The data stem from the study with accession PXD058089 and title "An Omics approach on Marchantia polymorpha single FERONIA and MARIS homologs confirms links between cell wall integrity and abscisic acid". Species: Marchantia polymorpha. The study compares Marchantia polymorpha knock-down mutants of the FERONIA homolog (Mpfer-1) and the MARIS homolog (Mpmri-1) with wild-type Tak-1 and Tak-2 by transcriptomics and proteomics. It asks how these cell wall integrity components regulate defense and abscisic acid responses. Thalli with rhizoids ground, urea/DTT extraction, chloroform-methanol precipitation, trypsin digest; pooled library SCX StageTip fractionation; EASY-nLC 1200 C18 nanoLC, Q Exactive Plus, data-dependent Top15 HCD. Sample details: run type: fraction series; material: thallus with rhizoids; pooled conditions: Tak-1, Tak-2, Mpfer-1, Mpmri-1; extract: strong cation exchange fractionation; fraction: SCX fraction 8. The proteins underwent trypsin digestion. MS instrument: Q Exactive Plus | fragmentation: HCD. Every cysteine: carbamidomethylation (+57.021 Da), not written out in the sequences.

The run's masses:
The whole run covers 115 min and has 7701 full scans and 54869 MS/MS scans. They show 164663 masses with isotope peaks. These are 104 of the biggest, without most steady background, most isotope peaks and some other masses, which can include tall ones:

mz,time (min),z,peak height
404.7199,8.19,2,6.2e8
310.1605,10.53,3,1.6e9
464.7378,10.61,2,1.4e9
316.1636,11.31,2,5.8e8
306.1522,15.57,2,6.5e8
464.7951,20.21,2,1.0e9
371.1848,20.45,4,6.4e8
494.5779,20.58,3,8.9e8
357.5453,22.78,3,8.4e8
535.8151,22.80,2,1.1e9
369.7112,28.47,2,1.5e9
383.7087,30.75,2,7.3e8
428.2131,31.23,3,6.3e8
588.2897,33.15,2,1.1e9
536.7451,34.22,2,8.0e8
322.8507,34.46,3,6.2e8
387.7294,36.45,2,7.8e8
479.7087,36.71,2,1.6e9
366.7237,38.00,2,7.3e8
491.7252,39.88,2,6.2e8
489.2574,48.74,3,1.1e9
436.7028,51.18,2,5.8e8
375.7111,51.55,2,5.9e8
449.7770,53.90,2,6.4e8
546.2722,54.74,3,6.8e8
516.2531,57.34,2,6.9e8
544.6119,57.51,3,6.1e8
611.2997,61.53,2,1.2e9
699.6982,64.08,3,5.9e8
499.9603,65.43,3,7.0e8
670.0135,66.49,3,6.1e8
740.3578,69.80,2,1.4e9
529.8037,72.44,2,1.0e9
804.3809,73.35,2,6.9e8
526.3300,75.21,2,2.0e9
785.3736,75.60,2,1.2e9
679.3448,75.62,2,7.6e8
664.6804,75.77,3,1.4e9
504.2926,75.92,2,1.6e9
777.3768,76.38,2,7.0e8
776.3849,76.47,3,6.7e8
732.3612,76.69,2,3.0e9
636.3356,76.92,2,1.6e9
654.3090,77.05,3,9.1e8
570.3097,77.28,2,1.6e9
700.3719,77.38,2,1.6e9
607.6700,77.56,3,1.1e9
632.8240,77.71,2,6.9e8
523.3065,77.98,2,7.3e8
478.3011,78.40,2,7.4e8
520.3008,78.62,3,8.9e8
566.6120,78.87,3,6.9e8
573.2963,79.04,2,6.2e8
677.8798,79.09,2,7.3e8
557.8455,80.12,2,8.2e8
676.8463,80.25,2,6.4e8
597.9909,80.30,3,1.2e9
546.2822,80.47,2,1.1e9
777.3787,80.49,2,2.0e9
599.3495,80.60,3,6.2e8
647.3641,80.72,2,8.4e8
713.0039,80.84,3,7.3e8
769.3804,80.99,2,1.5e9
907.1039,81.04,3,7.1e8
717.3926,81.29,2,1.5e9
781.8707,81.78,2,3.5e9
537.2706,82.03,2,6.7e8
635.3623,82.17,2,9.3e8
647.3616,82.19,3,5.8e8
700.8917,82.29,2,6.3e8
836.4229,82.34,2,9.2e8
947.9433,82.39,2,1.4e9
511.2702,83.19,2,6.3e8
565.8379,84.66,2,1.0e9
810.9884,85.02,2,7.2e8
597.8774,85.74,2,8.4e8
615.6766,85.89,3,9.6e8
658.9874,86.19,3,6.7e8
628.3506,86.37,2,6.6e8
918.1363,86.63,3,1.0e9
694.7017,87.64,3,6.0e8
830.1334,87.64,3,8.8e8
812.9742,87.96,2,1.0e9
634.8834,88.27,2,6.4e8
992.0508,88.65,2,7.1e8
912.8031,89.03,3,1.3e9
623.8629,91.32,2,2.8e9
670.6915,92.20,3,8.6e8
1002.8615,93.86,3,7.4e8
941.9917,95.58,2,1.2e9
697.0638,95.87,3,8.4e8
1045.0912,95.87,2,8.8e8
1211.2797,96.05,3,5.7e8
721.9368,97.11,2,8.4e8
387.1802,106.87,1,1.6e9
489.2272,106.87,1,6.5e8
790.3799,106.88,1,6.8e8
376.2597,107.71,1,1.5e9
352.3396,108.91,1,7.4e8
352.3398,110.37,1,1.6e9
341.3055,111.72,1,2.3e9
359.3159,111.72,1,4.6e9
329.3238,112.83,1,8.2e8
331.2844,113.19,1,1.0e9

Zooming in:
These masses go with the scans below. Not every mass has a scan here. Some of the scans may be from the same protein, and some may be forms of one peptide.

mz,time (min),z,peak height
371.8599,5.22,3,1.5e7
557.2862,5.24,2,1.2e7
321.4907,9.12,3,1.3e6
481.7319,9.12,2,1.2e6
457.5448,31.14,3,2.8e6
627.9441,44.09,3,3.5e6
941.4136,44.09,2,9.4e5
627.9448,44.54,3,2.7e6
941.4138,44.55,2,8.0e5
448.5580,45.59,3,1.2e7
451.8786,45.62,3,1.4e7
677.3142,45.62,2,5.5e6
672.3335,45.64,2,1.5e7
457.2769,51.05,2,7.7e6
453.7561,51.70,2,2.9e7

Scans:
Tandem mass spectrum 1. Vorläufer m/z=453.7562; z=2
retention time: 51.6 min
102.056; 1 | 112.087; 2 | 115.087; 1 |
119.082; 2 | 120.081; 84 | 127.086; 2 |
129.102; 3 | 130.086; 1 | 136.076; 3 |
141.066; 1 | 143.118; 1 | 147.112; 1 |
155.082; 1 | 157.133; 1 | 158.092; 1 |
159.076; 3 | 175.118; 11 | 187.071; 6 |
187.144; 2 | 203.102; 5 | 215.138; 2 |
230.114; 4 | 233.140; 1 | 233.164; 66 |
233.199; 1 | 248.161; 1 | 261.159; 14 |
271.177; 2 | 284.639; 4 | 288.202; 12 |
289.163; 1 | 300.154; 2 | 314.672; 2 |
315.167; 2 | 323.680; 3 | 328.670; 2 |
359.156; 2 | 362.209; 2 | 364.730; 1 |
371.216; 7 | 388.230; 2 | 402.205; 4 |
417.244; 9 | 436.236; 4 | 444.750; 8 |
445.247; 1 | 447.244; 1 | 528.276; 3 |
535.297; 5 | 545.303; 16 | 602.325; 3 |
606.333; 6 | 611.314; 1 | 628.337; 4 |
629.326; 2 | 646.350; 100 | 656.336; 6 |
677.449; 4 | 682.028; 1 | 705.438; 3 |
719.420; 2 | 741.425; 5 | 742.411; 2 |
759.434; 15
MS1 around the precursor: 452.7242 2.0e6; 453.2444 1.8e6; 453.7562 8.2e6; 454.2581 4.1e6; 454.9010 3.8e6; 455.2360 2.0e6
Call: FLTQELR 99%
Protein: phosphoenolpyruvate carboxylase (Mp_1g16440, A0AAF6AQT8)
Fragment matches: {"102.056": "E immonium", "112.087": "R-17 immonium", "120.081": "F immonium", "158.092": "y1-17", "175.118": "y1", "187.144": "internal-LT-28", "215.138": "internal-LT", "230.114": "internal-TQ", "233.164": "a2", "261.159": "b2", "271.177": "y2-17", "288.202": "y2", "314.672": "y5-18^2", "315.167": "y5-17^2", "323.680": "y5^2", "359.156": "internal-TQE", "362.209": "b3", "371.216": "y6-18^2", "417.244": "y3", "444.750": "p-18^2", "528.276": "y4-17", "545.303": "y4", "628.337": "y5-18", "629.326": "y5-17", "646.350": "y5", "741.425": "y6-18", "742.411": "y6-17", "759.434": "y6"}

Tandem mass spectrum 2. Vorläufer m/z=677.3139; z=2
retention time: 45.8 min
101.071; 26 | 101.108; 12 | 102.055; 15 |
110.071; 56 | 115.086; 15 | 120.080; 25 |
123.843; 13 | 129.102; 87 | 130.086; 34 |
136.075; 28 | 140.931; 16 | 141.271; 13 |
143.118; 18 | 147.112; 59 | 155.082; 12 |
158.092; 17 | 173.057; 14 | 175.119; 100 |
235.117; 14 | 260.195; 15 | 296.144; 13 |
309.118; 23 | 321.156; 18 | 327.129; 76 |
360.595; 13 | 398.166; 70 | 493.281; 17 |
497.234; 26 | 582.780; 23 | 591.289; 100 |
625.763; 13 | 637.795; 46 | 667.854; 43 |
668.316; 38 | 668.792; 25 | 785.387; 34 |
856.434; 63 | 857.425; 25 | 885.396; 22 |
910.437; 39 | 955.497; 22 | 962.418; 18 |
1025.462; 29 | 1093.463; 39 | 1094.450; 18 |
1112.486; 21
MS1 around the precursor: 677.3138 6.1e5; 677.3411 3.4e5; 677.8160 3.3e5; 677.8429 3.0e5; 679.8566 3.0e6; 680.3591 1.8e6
Call: GDRDELQAMYR 99%
Protein: phosphoenolpyruvate carboxylase (Mp_1g16440, A0AAF6AQT8)
Fragment matches: {"101.071": "Q immonium", "102.055": "E immonium", "136.075": "Y immonium", "158.092": "y1-17", "173.057": "b2", "175.119": "y1", "321.156": "y2-17", "582.780": "y9-17^2", "591.289": "y9^2", "668.316": "y5", "668.792": "p-17^2", "885.396": "b8", "910.437": "y7", "1025.462": "y8"}

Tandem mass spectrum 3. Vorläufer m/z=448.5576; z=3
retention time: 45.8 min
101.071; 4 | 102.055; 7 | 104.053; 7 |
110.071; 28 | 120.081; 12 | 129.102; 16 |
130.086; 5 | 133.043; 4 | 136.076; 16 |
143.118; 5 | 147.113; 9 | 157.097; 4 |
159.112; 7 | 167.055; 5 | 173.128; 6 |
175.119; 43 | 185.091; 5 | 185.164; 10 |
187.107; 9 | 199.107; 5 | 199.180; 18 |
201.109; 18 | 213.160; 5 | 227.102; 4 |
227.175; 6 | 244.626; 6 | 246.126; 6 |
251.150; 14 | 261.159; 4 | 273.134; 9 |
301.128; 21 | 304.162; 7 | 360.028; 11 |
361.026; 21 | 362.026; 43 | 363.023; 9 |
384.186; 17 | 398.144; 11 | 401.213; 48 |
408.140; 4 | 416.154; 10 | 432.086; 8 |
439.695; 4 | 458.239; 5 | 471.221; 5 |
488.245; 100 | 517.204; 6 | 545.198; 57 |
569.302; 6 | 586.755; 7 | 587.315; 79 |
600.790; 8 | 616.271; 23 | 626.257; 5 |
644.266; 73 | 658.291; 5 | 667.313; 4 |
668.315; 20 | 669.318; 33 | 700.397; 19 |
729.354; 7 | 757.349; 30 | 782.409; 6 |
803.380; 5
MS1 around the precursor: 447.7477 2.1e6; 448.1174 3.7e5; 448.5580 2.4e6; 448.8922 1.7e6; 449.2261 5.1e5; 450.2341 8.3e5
Call: HYDEVLVSPER 99%
Protein: phosphoenolpyruvate carboxylase (Mp_1g16440, A0AAF6AQT8)
Fragment matches: {"102.055": "E immonium", "110.071": "H immonium", "136.076": "Y immonium", "157.097": "internal-SP-28", "159.112": "internal-VS-28", "175.119": "y1", "185.091": "internal-SP", "185.164": "internal-VL-28", "187.107": "internal-VS", "199.107": "internal-PE-28", "201.109": "y3^2", "213.160": "internal-VL", "227.102": "internal-PE", "244.626": "y4^2", "273.134": "a2", "301.128": "b2", "304.162": "y2", "384.186": "y3-17", "398.144": "b3-18", "401.213": "y3", "408.140": "internal-YDE", "416.154": "b3", "471.221": "y4-17", "488.245": "y4", "517.204": "a4", "545.198": "b4", "569.302": "y5-18", "587.315": "y5", "616.271": "a5", "626.257": "b5-18", "644.266": "b5", "700.397": "y6", "729.354": "a6", "757.349": "b6"}

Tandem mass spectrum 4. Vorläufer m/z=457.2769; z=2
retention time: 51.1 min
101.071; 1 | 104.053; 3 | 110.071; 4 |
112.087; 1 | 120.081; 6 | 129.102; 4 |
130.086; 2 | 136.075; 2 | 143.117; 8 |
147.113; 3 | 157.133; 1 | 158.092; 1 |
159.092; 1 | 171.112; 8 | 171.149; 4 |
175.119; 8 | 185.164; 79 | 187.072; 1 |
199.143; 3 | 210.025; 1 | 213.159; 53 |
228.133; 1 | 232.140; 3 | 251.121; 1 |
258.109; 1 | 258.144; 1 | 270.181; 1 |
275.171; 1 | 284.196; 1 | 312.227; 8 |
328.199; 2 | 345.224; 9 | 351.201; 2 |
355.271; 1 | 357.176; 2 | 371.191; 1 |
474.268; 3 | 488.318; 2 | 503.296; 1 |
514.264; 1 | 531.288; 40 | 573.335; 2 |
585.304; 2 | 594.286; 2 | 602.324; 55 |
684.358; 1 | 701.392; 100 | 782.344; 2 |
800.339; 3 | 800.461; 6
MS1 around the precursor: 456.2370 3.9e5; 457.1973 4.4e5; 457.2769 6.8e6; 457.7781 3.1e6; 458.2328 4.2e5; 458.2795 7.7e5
Call: LVVAGELGR 99%
Protein: phosphoenolpyruvate carboxylase (Mp_1g16440, A0AAF6AQT8)
Fragment matches: {"112.087": "R-17 immonium", "143.117": "internal-VA-28", "158.092": "y1-17", "171.112": "internal-VA", "171.149": "internal-VV-28", "175.119": "y1", "185.164": "a2", "187.072": "internal-GE", "199.143": "internal-VV", "213.159": "b2", "228.133": "internal-VAG", "232.140": "y2", "258.109": "internal-AGE", "270.181": "internal-VVA", "312.227": "b3", "328.199": "y3-17", "345.224": "y3", "351.201": "y7^2", "357.176": "internal-VAGE", "371.191": "internal-AGEL", "474.268": "y4", "514.264": "y5-17", "531.288": "y5", "585.304": "y6-17", "602.324": "y6", "701.392": "y7", "800.461": "y8"}

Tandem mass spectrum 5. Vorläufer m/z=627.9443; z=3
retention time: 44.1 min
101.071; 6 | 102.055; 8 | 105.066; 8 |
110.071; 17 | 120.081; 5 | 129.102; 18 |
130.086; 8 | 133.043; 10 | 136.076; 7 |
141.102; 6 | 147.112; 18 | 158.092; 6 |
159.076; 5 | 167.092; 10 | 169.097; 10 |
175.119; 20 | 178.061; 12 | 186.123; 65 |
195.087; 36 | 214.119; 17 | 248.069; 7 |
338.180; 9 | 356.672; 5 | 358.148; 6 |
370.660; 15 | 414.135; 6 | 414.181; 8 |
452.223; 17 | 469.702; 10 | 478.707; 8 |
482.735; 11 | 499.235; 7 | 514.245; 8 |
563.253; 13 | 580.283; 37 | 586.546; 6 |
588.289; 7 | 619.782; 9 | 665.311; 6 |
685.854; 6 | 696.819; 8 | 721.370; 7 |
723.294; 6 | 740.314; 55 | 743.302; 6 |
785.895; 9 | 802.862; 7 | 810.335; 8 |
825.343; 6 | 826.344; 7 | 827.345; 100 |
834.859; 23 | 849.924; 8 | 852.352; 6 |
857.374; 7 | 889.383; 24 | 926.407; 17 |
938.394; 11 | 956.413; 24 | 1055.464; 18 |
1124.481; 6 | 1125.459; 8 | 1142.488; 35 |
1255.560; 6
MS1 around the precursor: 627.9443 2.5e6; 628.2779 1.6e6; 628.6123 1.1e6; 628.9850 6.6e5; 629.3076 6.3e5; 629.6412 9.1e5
Call: NVM(ox)EHISEVSCQNYR 99%
Protein: phosphoenolpyruvate carboxylase (Mp_1g16440, A0AAF6AQT8)
Fragment matches: {"101.071": "Q immonium", "102.055": "E immonium", "110.071": "H immonium", "133.043": "C(cam) immonium", "136.076": "Y immonium", "158.092": "y1-17", "175.119": "y1", "186.123": "a2", "214.119": "b2", "248.069": "internal-SC", "338.180": "y2", "370.660": "y5^2", "452.223": "y3", "469.702": "b8-18^2", "478.707": "b8^2", "563.253": "y4-17", "580.283": "y4", "619.782": "y10-17^2", "696.819": "y11^2", "723.294": "y5-17", "740.314": "y5", "802.862": "y13-64^2", "810.335": "b7-17", "826.344": "y13-17^2", "827.345": "y6", "834.859": "y13^2", "926.407": "y7", "938.394": "b8-18", "956.413": "b8", "1124.481": "y9-18", "1125.459": "y9-17", "1142.488": "y9", "1255.560": "y10"}

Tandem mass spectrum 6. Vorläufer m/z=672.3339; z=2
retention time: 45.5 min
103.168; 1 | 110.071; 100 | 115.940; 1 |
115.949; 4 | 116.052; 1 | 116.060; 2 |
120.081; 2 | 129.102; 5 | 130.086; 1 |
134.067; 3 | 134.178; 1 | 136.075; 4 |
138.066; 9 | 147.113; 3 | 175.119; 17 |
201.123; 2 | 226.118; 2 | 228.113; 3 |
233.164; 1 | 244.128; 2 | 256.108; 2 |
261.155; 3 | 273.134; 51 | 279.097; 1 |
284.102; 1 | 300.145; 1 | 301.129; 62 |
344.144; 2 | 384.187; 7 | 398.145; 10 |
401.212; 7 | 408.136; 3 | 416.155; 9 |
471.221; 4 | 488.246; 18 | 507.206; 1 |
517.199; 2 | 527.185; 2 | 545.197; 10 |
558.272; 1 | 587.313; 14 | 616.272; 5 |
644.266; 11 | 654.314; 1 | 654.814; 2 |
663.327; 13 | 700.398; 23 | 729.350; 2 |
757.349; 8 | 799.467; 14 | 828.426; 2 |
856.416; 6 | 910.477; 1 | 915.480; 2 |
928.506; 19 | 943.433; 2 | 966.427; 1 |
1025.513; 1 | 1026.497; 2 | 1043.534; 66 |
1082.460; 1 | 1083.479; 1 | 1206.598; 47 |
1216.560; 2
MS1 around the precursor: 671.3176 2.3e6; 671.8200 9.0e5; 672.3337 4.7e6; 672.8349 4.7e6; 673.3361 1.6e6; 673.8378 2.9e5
Same neutral mass as scan 3, at another charge and at about the same time. Shared peaks include that scan's b4, b5, b6, y1, y3, y4, y5 and y6.
Call: HYDEVLVSPER 99%
Protein: phosphoenolpyruvate carboxylase (Mp_1g16440, A0AAF6AQT8)
Fragment matches: {"110.071": "H immonium", "136.075": "Y immonium", "175.119": "y1", "273.134": "a2", "279.097": "internal-YD", "301.129": "b2", "344.144": "internal-DEV", "384.187": "y3-17", "398.145": "b3-18", "401.212": "y3", "408.136": "internal-YDE", "416.155": "b3", "471.221": "y4-17", "488.246": "y4", "507.206": "internal-YDEV", "517.199": "a4", "527.185": "b4-18", "545.197": "b4", "587.313": "y5", "616.272": "a5", "644.266": "b5", "663.327": "p-18^2", "700.398": "y6", "729.350": "a6", "757.349": "b6", "799.467": "y7", "828.426": "a7", "856.416": "b7", "928.506": "y8", "1043.534": "y9", "1206.598": "y10"}

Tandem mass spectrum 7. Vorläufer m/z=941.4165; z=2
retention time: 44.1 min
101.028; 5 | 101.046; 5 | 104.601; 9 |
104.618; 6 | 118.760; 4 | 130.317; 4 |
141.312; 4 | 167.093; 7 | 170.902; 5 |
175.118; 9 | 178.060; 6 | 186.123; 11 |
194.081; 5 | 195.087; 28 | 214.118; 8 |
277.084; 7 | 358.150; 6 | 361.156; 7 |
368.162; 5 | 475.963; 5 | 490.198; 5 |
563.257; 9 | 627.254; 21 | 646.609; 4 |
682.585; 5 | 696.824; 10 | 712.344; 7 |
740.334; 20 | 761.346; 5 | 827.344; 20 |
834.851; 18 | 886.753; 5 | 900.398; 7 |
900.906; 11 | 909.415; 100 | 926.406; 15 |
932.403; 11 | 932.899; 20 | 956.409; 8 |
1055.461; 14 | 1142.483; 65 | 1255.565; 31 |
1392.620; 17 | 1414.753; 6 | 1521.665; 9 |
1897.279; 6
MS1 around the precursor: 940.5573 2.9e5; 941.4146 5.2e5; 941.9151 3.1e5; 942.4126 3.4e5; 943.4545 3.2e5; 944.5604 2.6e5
Same neutral mass as scan 5, in a different charge state and at about the same time. Recurring here: scan 5's b8, y1, y6, y7, y9, y10, y11^2 and y13^2.
Call: NVM(ox)EHISEVSCQNYR 99%
Protein: phosphoenolpyruvate carboxylase (Mp_1g16440, A0AAF6AQT8)
Fragment matches: {"175.118": "y1", "186.123": "a2", "214.118": "b2", "277.084": "internal-M(ox)E", "361.156": "b3", "490.198": "b4", "563.257": "y4-17", "627.254": "b5", "696.824": "y11^2", "712.344": "a6", "740.334": "b6", "761.346": "y12^2", "827.344": "y6", "834.851": "y13^2", "909.415": "p-64^2", "926.406": "y7", "932.403": "p-18^2", "932.899": "p-17^2", "956.409": "b8", "1055.461": "y8", "1142.483": "y9", "1255.565": "y10", "1392.620": "y11", "1521.665": "y12"}

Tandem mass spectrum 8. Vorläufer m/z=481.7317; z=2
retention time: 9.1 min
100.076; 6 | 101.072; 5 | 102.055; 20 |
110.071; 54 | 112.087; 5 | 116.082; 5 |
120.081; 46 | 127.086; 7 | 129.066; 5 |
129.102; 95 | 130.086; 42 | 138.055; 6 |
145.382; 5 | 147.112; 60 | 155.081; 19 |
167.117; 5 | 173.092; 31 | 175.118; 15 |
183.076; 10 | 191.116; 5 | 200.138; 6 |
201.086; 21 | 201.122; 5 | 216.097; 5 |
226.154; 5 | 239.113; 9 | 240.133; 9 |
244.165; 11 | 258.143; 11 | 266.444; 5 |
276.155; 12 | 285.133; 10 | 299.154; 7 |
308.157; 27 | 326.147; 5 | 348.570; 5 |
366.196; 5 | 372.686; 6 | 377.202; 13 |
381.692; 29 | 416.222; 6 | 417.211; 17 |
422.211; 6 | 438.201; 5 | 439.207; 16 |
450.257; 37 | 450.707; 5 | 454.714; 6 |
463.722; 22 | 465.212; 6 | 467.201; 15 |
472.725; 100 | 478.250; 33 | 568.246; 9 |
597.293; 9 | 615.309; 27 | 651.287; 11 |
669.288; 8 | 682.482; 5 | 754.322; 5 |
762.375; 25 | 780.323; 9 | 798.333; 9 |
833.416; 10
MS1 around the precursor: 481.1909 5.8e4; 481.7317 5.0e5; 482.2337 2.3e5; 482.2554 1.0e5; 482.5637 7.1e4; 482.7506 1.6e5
Call: EAFHTTEK 99%
Protein: phosphoenolpyruvate carboxylase (Mp_1g16440, A0AAF6AQT8)
Fragment matches: {"102.055": "a1", "110.071": "H immonium", "120.081": "F immonium", "129.102": "y1-18", "130.086": "y1-17", "147.112": "y1", "173.092": "a2", "183.076": "b2-18", "201.086": "b2", "239.113": "internal-HT", "258.143": "y2-18", "276.155": "y2", "285.133": "internal-FH", "299.154": "y5-18^2", "308.157": "y5^2", "372.686": "y6-18^2", "377.202": "y3", "381.692": "y6^2", "417.211": "y7^2", "467.201": "b4-18", "472.725": "p-18^2", "478.250": "y4", "568.246": "b5-18", "597.293": "y5-18", "615.309": "y5", "762.375": "y6", "798.333": "b7-18", "833.416": "y7"}

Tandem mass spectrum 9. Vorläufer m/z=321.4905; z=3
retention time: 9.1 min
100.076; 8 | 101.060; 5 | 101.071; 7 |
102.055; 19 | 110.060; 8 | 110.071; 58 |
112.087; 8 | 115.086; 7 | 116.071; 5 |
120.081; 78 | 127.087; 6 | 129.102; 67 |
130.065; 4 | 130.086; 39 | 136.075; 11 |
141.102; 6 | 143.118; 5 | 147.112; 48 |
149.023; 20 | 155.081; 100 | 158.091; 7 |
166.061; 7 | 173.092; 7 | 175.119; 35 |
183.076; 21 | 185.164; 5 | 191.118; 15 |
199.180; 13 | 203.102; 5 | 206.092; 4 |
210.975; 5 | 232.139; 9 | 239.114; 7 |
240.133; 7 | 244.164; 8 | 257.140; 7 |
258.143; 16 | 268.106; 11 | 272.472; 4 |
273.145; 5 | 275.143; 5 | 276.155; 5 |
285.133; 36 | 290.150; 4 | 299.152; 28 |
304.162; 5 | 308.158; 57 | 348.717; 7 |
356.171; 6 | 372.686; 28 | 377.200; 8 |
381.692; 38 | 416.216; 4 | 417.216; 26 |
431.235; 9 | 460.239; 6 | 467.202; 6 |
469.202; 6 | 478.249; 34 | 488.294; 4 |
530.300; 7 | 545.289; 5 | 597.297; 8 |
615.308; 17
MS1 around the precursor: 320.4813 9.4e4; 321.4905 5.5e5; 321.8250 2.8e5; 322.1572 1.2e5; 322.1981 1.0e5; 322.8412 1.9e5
Same neutral mass as scan 8, at another charge and at about the same time. Shared peaks include scan 8's y1, y2, y3, y4, y5, y5^2 and y6^2.
Call: EAFHTTEK 99%
Protein: phosphoenolpyruvate carboxylase (Mp_1g16440, A0AAF6AQT8)
Fragment matches: {"102.055": "a1", "110.071": "H immonium", "120.081": "F immonium", "129.102": "y1-18", "130.086": "y1-17", "147.112": "y1", "173.092": "a2", "183.076": "b2-18", "203.102": "internal-TT", "239.114": "internal-HT", "257.140": "internal-FH-28", "258.143": "y2-18", "276.155": "y2", "285.133": "internal-FH", "299.152": "y5-18^2", "308.158": "y5^2", "356.171": "internal-AFH", "372.686": "y6-18^2", "377.200": "y3", "381.692": "y6^2", "460.239": "y4-18", "467.202": "b4-18", "469.202": "internal-HTTE", "478.249": "y4", "597.297": "y5-18", "615.308": "y5"}

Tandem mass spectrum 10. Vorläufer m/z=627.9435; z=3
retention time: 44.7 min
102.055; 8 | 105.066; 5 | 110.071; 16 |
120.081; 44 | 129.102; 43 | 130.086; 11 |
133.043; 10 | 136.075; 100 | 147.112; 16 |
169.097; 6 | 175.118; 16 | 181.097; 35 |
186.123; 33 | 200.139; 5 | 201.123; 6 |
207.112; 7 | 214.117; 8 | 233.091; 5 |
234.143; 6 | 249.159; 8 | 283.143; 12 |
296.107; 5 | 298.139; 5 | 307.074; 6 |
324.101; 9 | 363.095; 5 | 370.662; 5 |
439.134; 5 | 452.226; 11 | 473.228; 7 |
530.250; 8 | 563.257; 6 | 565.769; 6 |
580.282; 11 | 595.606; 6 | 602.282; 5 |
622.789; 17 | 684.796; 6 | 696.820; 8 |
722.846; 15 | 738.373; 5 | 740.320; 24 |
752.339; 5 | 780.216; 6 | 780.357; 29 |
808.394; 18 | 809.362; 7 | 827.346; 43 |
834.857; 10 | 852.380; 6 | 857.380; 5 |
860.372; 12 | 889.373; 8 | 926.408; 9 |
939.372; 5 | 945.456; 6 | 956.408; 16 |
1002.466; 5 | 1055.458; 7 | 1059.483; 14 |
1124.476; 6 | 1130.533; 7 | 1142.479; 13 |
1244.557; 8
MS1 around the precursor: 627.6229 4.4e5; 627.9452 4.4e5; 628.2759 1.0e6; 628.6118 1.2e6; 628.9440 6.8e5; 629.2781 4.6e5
Same precursor as scan 5. Recurring here: scan 5's y4, y5, y5^2, y6, y7, y9, y11^2 and y13^2.
Call: NVM(ox)EHISEVSCQNYR 99%
Protein: phosphoenolpyruvate carboxylase (Mp_1g16440, A0AAF6AQT8)
Fragment matches: {"102.055": "E immonium", "110.071": "H immonium", "133.043": "C(cam) immonium", "136.075": "Y immonium", "175.118": "y1", "186.123": "a2", "201.123": "internal-IS", "214.117": "b2", "370.662": "y5^2", "452.226": "y3", "563.257": "y4-17", "580.282": "y4", "696.820": "y11^2", "740.320": "y5", "752.339": "y12-18^2", "809.362": "b7-18", "827.346": "y6", "834.857": "y13^2", "926.408": "y7", "939.372": "b8-17", "956.408": "b8", "1055.458": "y8", "1124.476": "y9-18", "1142.479": "y9"}

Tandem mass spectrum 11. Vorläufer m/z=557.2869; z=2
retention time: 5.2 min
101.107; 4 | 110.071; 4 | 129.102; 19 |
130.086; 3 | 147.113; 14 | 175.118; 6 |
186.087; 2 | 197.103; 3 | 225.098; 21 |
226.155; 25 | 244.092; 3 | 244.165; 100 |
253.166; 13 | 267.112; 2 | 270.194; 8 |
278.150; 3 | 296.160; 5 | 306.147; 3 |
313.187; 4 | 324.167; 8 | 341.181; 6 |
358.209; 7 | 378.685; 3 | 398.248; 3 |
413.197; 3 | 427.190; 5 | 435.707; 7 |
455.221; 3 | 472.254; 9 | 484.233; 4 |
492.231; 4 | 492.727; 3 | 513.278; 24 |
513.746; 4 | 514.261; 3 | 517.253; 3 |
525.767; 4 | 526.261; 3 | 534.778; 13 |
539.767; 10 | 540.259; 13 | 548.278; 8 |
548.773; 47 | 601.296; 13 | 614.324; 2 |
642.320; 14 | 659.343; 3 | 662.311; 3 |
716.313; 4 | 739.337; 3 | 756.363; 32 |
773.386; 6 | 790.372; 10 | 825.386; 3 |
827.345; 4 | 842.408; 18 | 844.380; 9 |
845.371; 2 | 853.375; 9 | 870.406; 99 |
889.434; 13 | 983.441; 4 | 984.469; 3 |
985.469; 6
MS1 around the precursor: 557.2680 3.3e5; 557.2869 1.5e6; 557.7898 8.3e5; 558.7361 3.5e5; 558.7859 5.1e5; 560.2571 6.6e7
Call: LRQDENNPK 99%
Protein: phosphoenolpyruvate carboxylase (Mp_1g16440, A0AAF6AQT8)
Fragment matches: {"101.107": "K immonium", "129.102": "y1-18", "130.086": "y1-17", "147.113": "y1", "226.155": "y2-18", "244.092": "internal-QD", "244.165": "y2", "253.166": "b2-17", "270.194": "b2", "341.181": "y3-17", "358.209": "y3", "378.685": "b6^2", "398.248": "b3", "427.190": "b7-17^2", "435.707": "b7^2", "455.221": "y4-17", "472.254": "y4", "484.233": "b8^2", "492.231": "y8-17^2", "513.278": "b4", "548.278": "p-18^2", "548.773": "p-17^2", "601.296": "y5", "614.324": "a5", "642.320": "b5", "739.337": "b6-17", "756.363": "b6", "842.408": "a7", "844.380": "y7", "853.375": "b7-17", "870.406": "b7"}
Apparently also in the isolation window: SHVQTEQER, 2+, precursor 557.27. Ions: y1 175.118, b2 225.098, b3 324.167, y5 662.311, y6 790.372, y7 889.434

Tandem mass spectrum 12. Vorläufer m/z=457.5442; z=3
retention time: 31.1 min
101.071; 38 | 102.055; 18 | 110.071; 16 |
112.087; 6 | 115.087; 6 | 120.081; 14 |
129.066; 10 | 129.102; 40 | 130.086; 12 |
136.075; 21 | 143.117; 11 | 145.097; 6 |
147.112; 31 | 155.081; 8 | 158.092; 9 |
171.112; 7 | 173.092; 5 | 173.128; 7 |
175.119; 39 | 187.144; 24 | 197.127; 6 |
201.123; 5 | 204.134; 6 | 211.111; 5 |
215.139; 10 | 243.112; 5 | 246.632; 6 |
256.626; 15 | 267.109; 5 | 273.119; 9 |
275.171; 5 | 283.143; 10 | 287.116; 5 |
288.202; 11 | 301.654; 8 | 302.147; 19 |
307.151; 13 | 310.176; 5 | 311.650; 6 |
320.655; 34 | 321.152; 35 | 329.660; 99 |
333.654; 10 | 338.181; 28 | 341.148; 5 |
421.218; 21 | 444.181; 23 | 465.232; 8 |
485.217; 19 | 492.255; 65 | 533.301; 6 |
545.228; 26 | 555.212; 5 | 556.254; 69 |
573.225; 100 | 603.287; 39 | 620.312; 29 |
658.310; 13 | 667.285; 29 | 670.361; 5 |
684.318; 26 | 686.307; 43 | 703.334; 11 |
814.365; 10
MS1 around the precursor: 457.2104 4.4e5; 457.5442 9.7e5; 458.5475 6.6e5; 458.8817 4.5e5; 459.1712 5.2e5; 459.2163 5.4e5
Call: GDRDELQAM(ox)YR selected as M+1 99%
Protein: phosphoenolpyruvate carboxylase (Mp_1g16440, A0AAF6AQT8)
Fragment matches: {"101.071": "Q immonium", "102.055": "E immonium", "112.087": "R-17 immonium", "136.075": "Y immonium", "158.092": "y1-17", "175.119": "y1", "211.111": "y3-64^2", "243.112": "y3^2", "287.116": "b5^2", "321.152": "y2-17", "338.181": "y2", "421.218": "y3-64", "444.181": "b4", "485.217": "y3", "492.255": "y4-64", "545.228": "a5", "555.212": "b5-18", "556.254": "y4", "573.225": "b5", "620.312": "y5-64", "658.310": "a6", "667.285": "y5-17", "684.318": "y5", "686.307": "b6", "814.365": "b7"}

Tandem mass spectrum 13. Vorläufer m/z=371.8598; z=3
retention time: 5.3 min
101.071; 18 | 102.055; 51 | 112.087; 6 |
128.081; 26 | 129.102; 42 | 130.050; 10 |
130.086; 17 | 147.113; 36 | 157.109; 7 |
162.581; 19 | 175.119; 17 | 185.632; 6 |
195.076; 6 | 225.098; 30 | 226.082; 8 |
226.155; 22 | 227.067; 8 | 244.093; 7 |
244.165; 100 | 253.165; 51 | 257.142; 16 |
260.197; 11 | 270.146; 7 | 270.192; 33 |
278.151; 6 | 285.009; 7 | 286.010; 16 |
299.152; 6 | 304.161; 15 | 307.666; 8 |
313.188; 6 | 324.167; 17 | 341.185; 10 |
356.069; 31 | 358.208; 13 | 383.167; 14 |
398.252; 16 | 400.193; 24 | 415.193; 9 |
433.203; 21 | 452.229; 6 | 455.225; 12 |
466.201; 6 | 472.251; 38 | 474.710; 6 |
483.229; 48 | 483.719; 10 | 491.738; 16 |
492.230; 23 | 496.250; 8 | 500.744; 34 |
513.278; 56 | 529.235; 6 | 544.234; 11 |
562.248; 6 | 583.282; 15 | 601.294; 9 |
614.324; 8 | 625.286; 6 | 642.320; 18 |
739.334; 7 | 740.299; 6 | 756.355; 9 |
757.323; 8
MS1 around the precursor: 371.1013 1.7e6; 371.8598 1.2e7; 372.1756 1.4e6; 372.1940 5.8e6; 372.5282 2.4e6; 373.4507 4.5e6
The same neutral mass as scan 11, at another charge and at about the same time. The peaks in common include scan 11's b3, b4, b5, y1, y2, y3, y4 and y5.
Call: LRQDENNPK 99%
Protein: phosphoenolpyruvate carboxylase (Mp_1g16440, A0AAF6AQT8)
Fragment matches: {"101.071": "Q immonium", "102.055": "E immonium", "112.087": "R-17 immonium", "129.102": "y1-18", "130.086": "y1-17", "147.113": "y1", "226.155": "y2-18", "244.093": "internal-QD", "244.165": "y2", "253.165": "b2-17", "257.142": "b4^2", "270.192": "b2", "341.185": "y3-17", "358.208": "y3", "398.252": "b3", "400.193": "internal-RQD", "455.225": "y4-17", "472.251": "y4", "491.738": "y8-18^2", "492.230": "y8-17^2", "496.250": "b4-17", "500.744": "y8^2", "513.278": "b4", "529.235": "internal-RQDE", "583.282": "y5-18", "601.294": "y5", "614.324": "a5", "642.320": "b5", "739.334": "b6-17"}

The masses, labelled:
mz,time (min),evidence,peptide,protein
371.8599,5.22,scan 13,LRQDENNPK,phosphoenolpyruvate carboxylase (A0AAF6AQT8)
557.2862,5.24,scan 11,LRQDENNPK,phosphoenolpyruvate carboxylase (A0AAF6AQT8)
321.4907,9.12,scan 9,EAFHTTEK,phosphoenolpyruvate carboxylase (A0AAF6AQT8)
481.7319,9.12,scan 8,EAFHTTEK,phosphoenolpyruvate carboxylase (A0AAF6AQT8)
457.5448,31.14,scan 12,GDRDELQAM(ox)YR selected as M+1,phosphoenolpyruvate carboxylase (A0AAF6AQT8)
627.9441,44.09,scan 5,NVM(ox)EHISEVSCQNYR,phosphoenolpyruvate carboxylase (A0AAF6AQT8)
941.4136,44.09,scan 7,NVM(ox)EHISEVSCQNYR,phosphoenolpyruvate carboxylase (A0AAF6AQT8)
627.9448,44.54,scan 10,NVM(ox)EHISEVSCQNYR,phosphoenolpyruvate carboxylase (A0AAF6AQT8)
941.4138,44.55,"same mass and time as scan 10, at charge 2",NVM(ox)EHISEVSCQNYR,phosphoenolpyruvate carboxylase (A0AAF6AQT8)
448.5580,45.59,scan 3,HYDEVLVSPER,phosphoenolpyruvate carboxylase (A0AAF6AQT8)
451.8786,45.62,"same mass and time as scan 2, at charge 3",GDRDELQAMYR,phosphoenolpyruvate carboxylase (A0AAF6AQT8)
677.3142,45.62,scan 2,GDRDELQAMYR,phosphoenolpyruvate carboxylase (A0AAF6AQT8)
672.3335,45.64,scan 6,HYDEVLVSPER,phosphoenolpyruvate carboxylase (A0AAF6AQT8)
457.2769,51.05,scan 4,LVVAGELGR,phosphoenolpyruvate carboxylase (A0AAF6AQT8)
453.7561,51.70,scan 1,FLTQELR,phosphoenolpyruvate carboxylase (A0AAF6AQT8)

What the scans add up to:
- Scans 1, 2, 3, 4, 5, 6, 7, 8, 9, 10, 11, 12 and 13: 7 peptides of phosphoenolpyruvate carboxylase (Mp_1g16440, A0AAF6AQT8). These scans cover residues 595-601, 661-669, 837-851, 927-937, 963-973, 982-989 and 1032-1040 of its 1060 residues.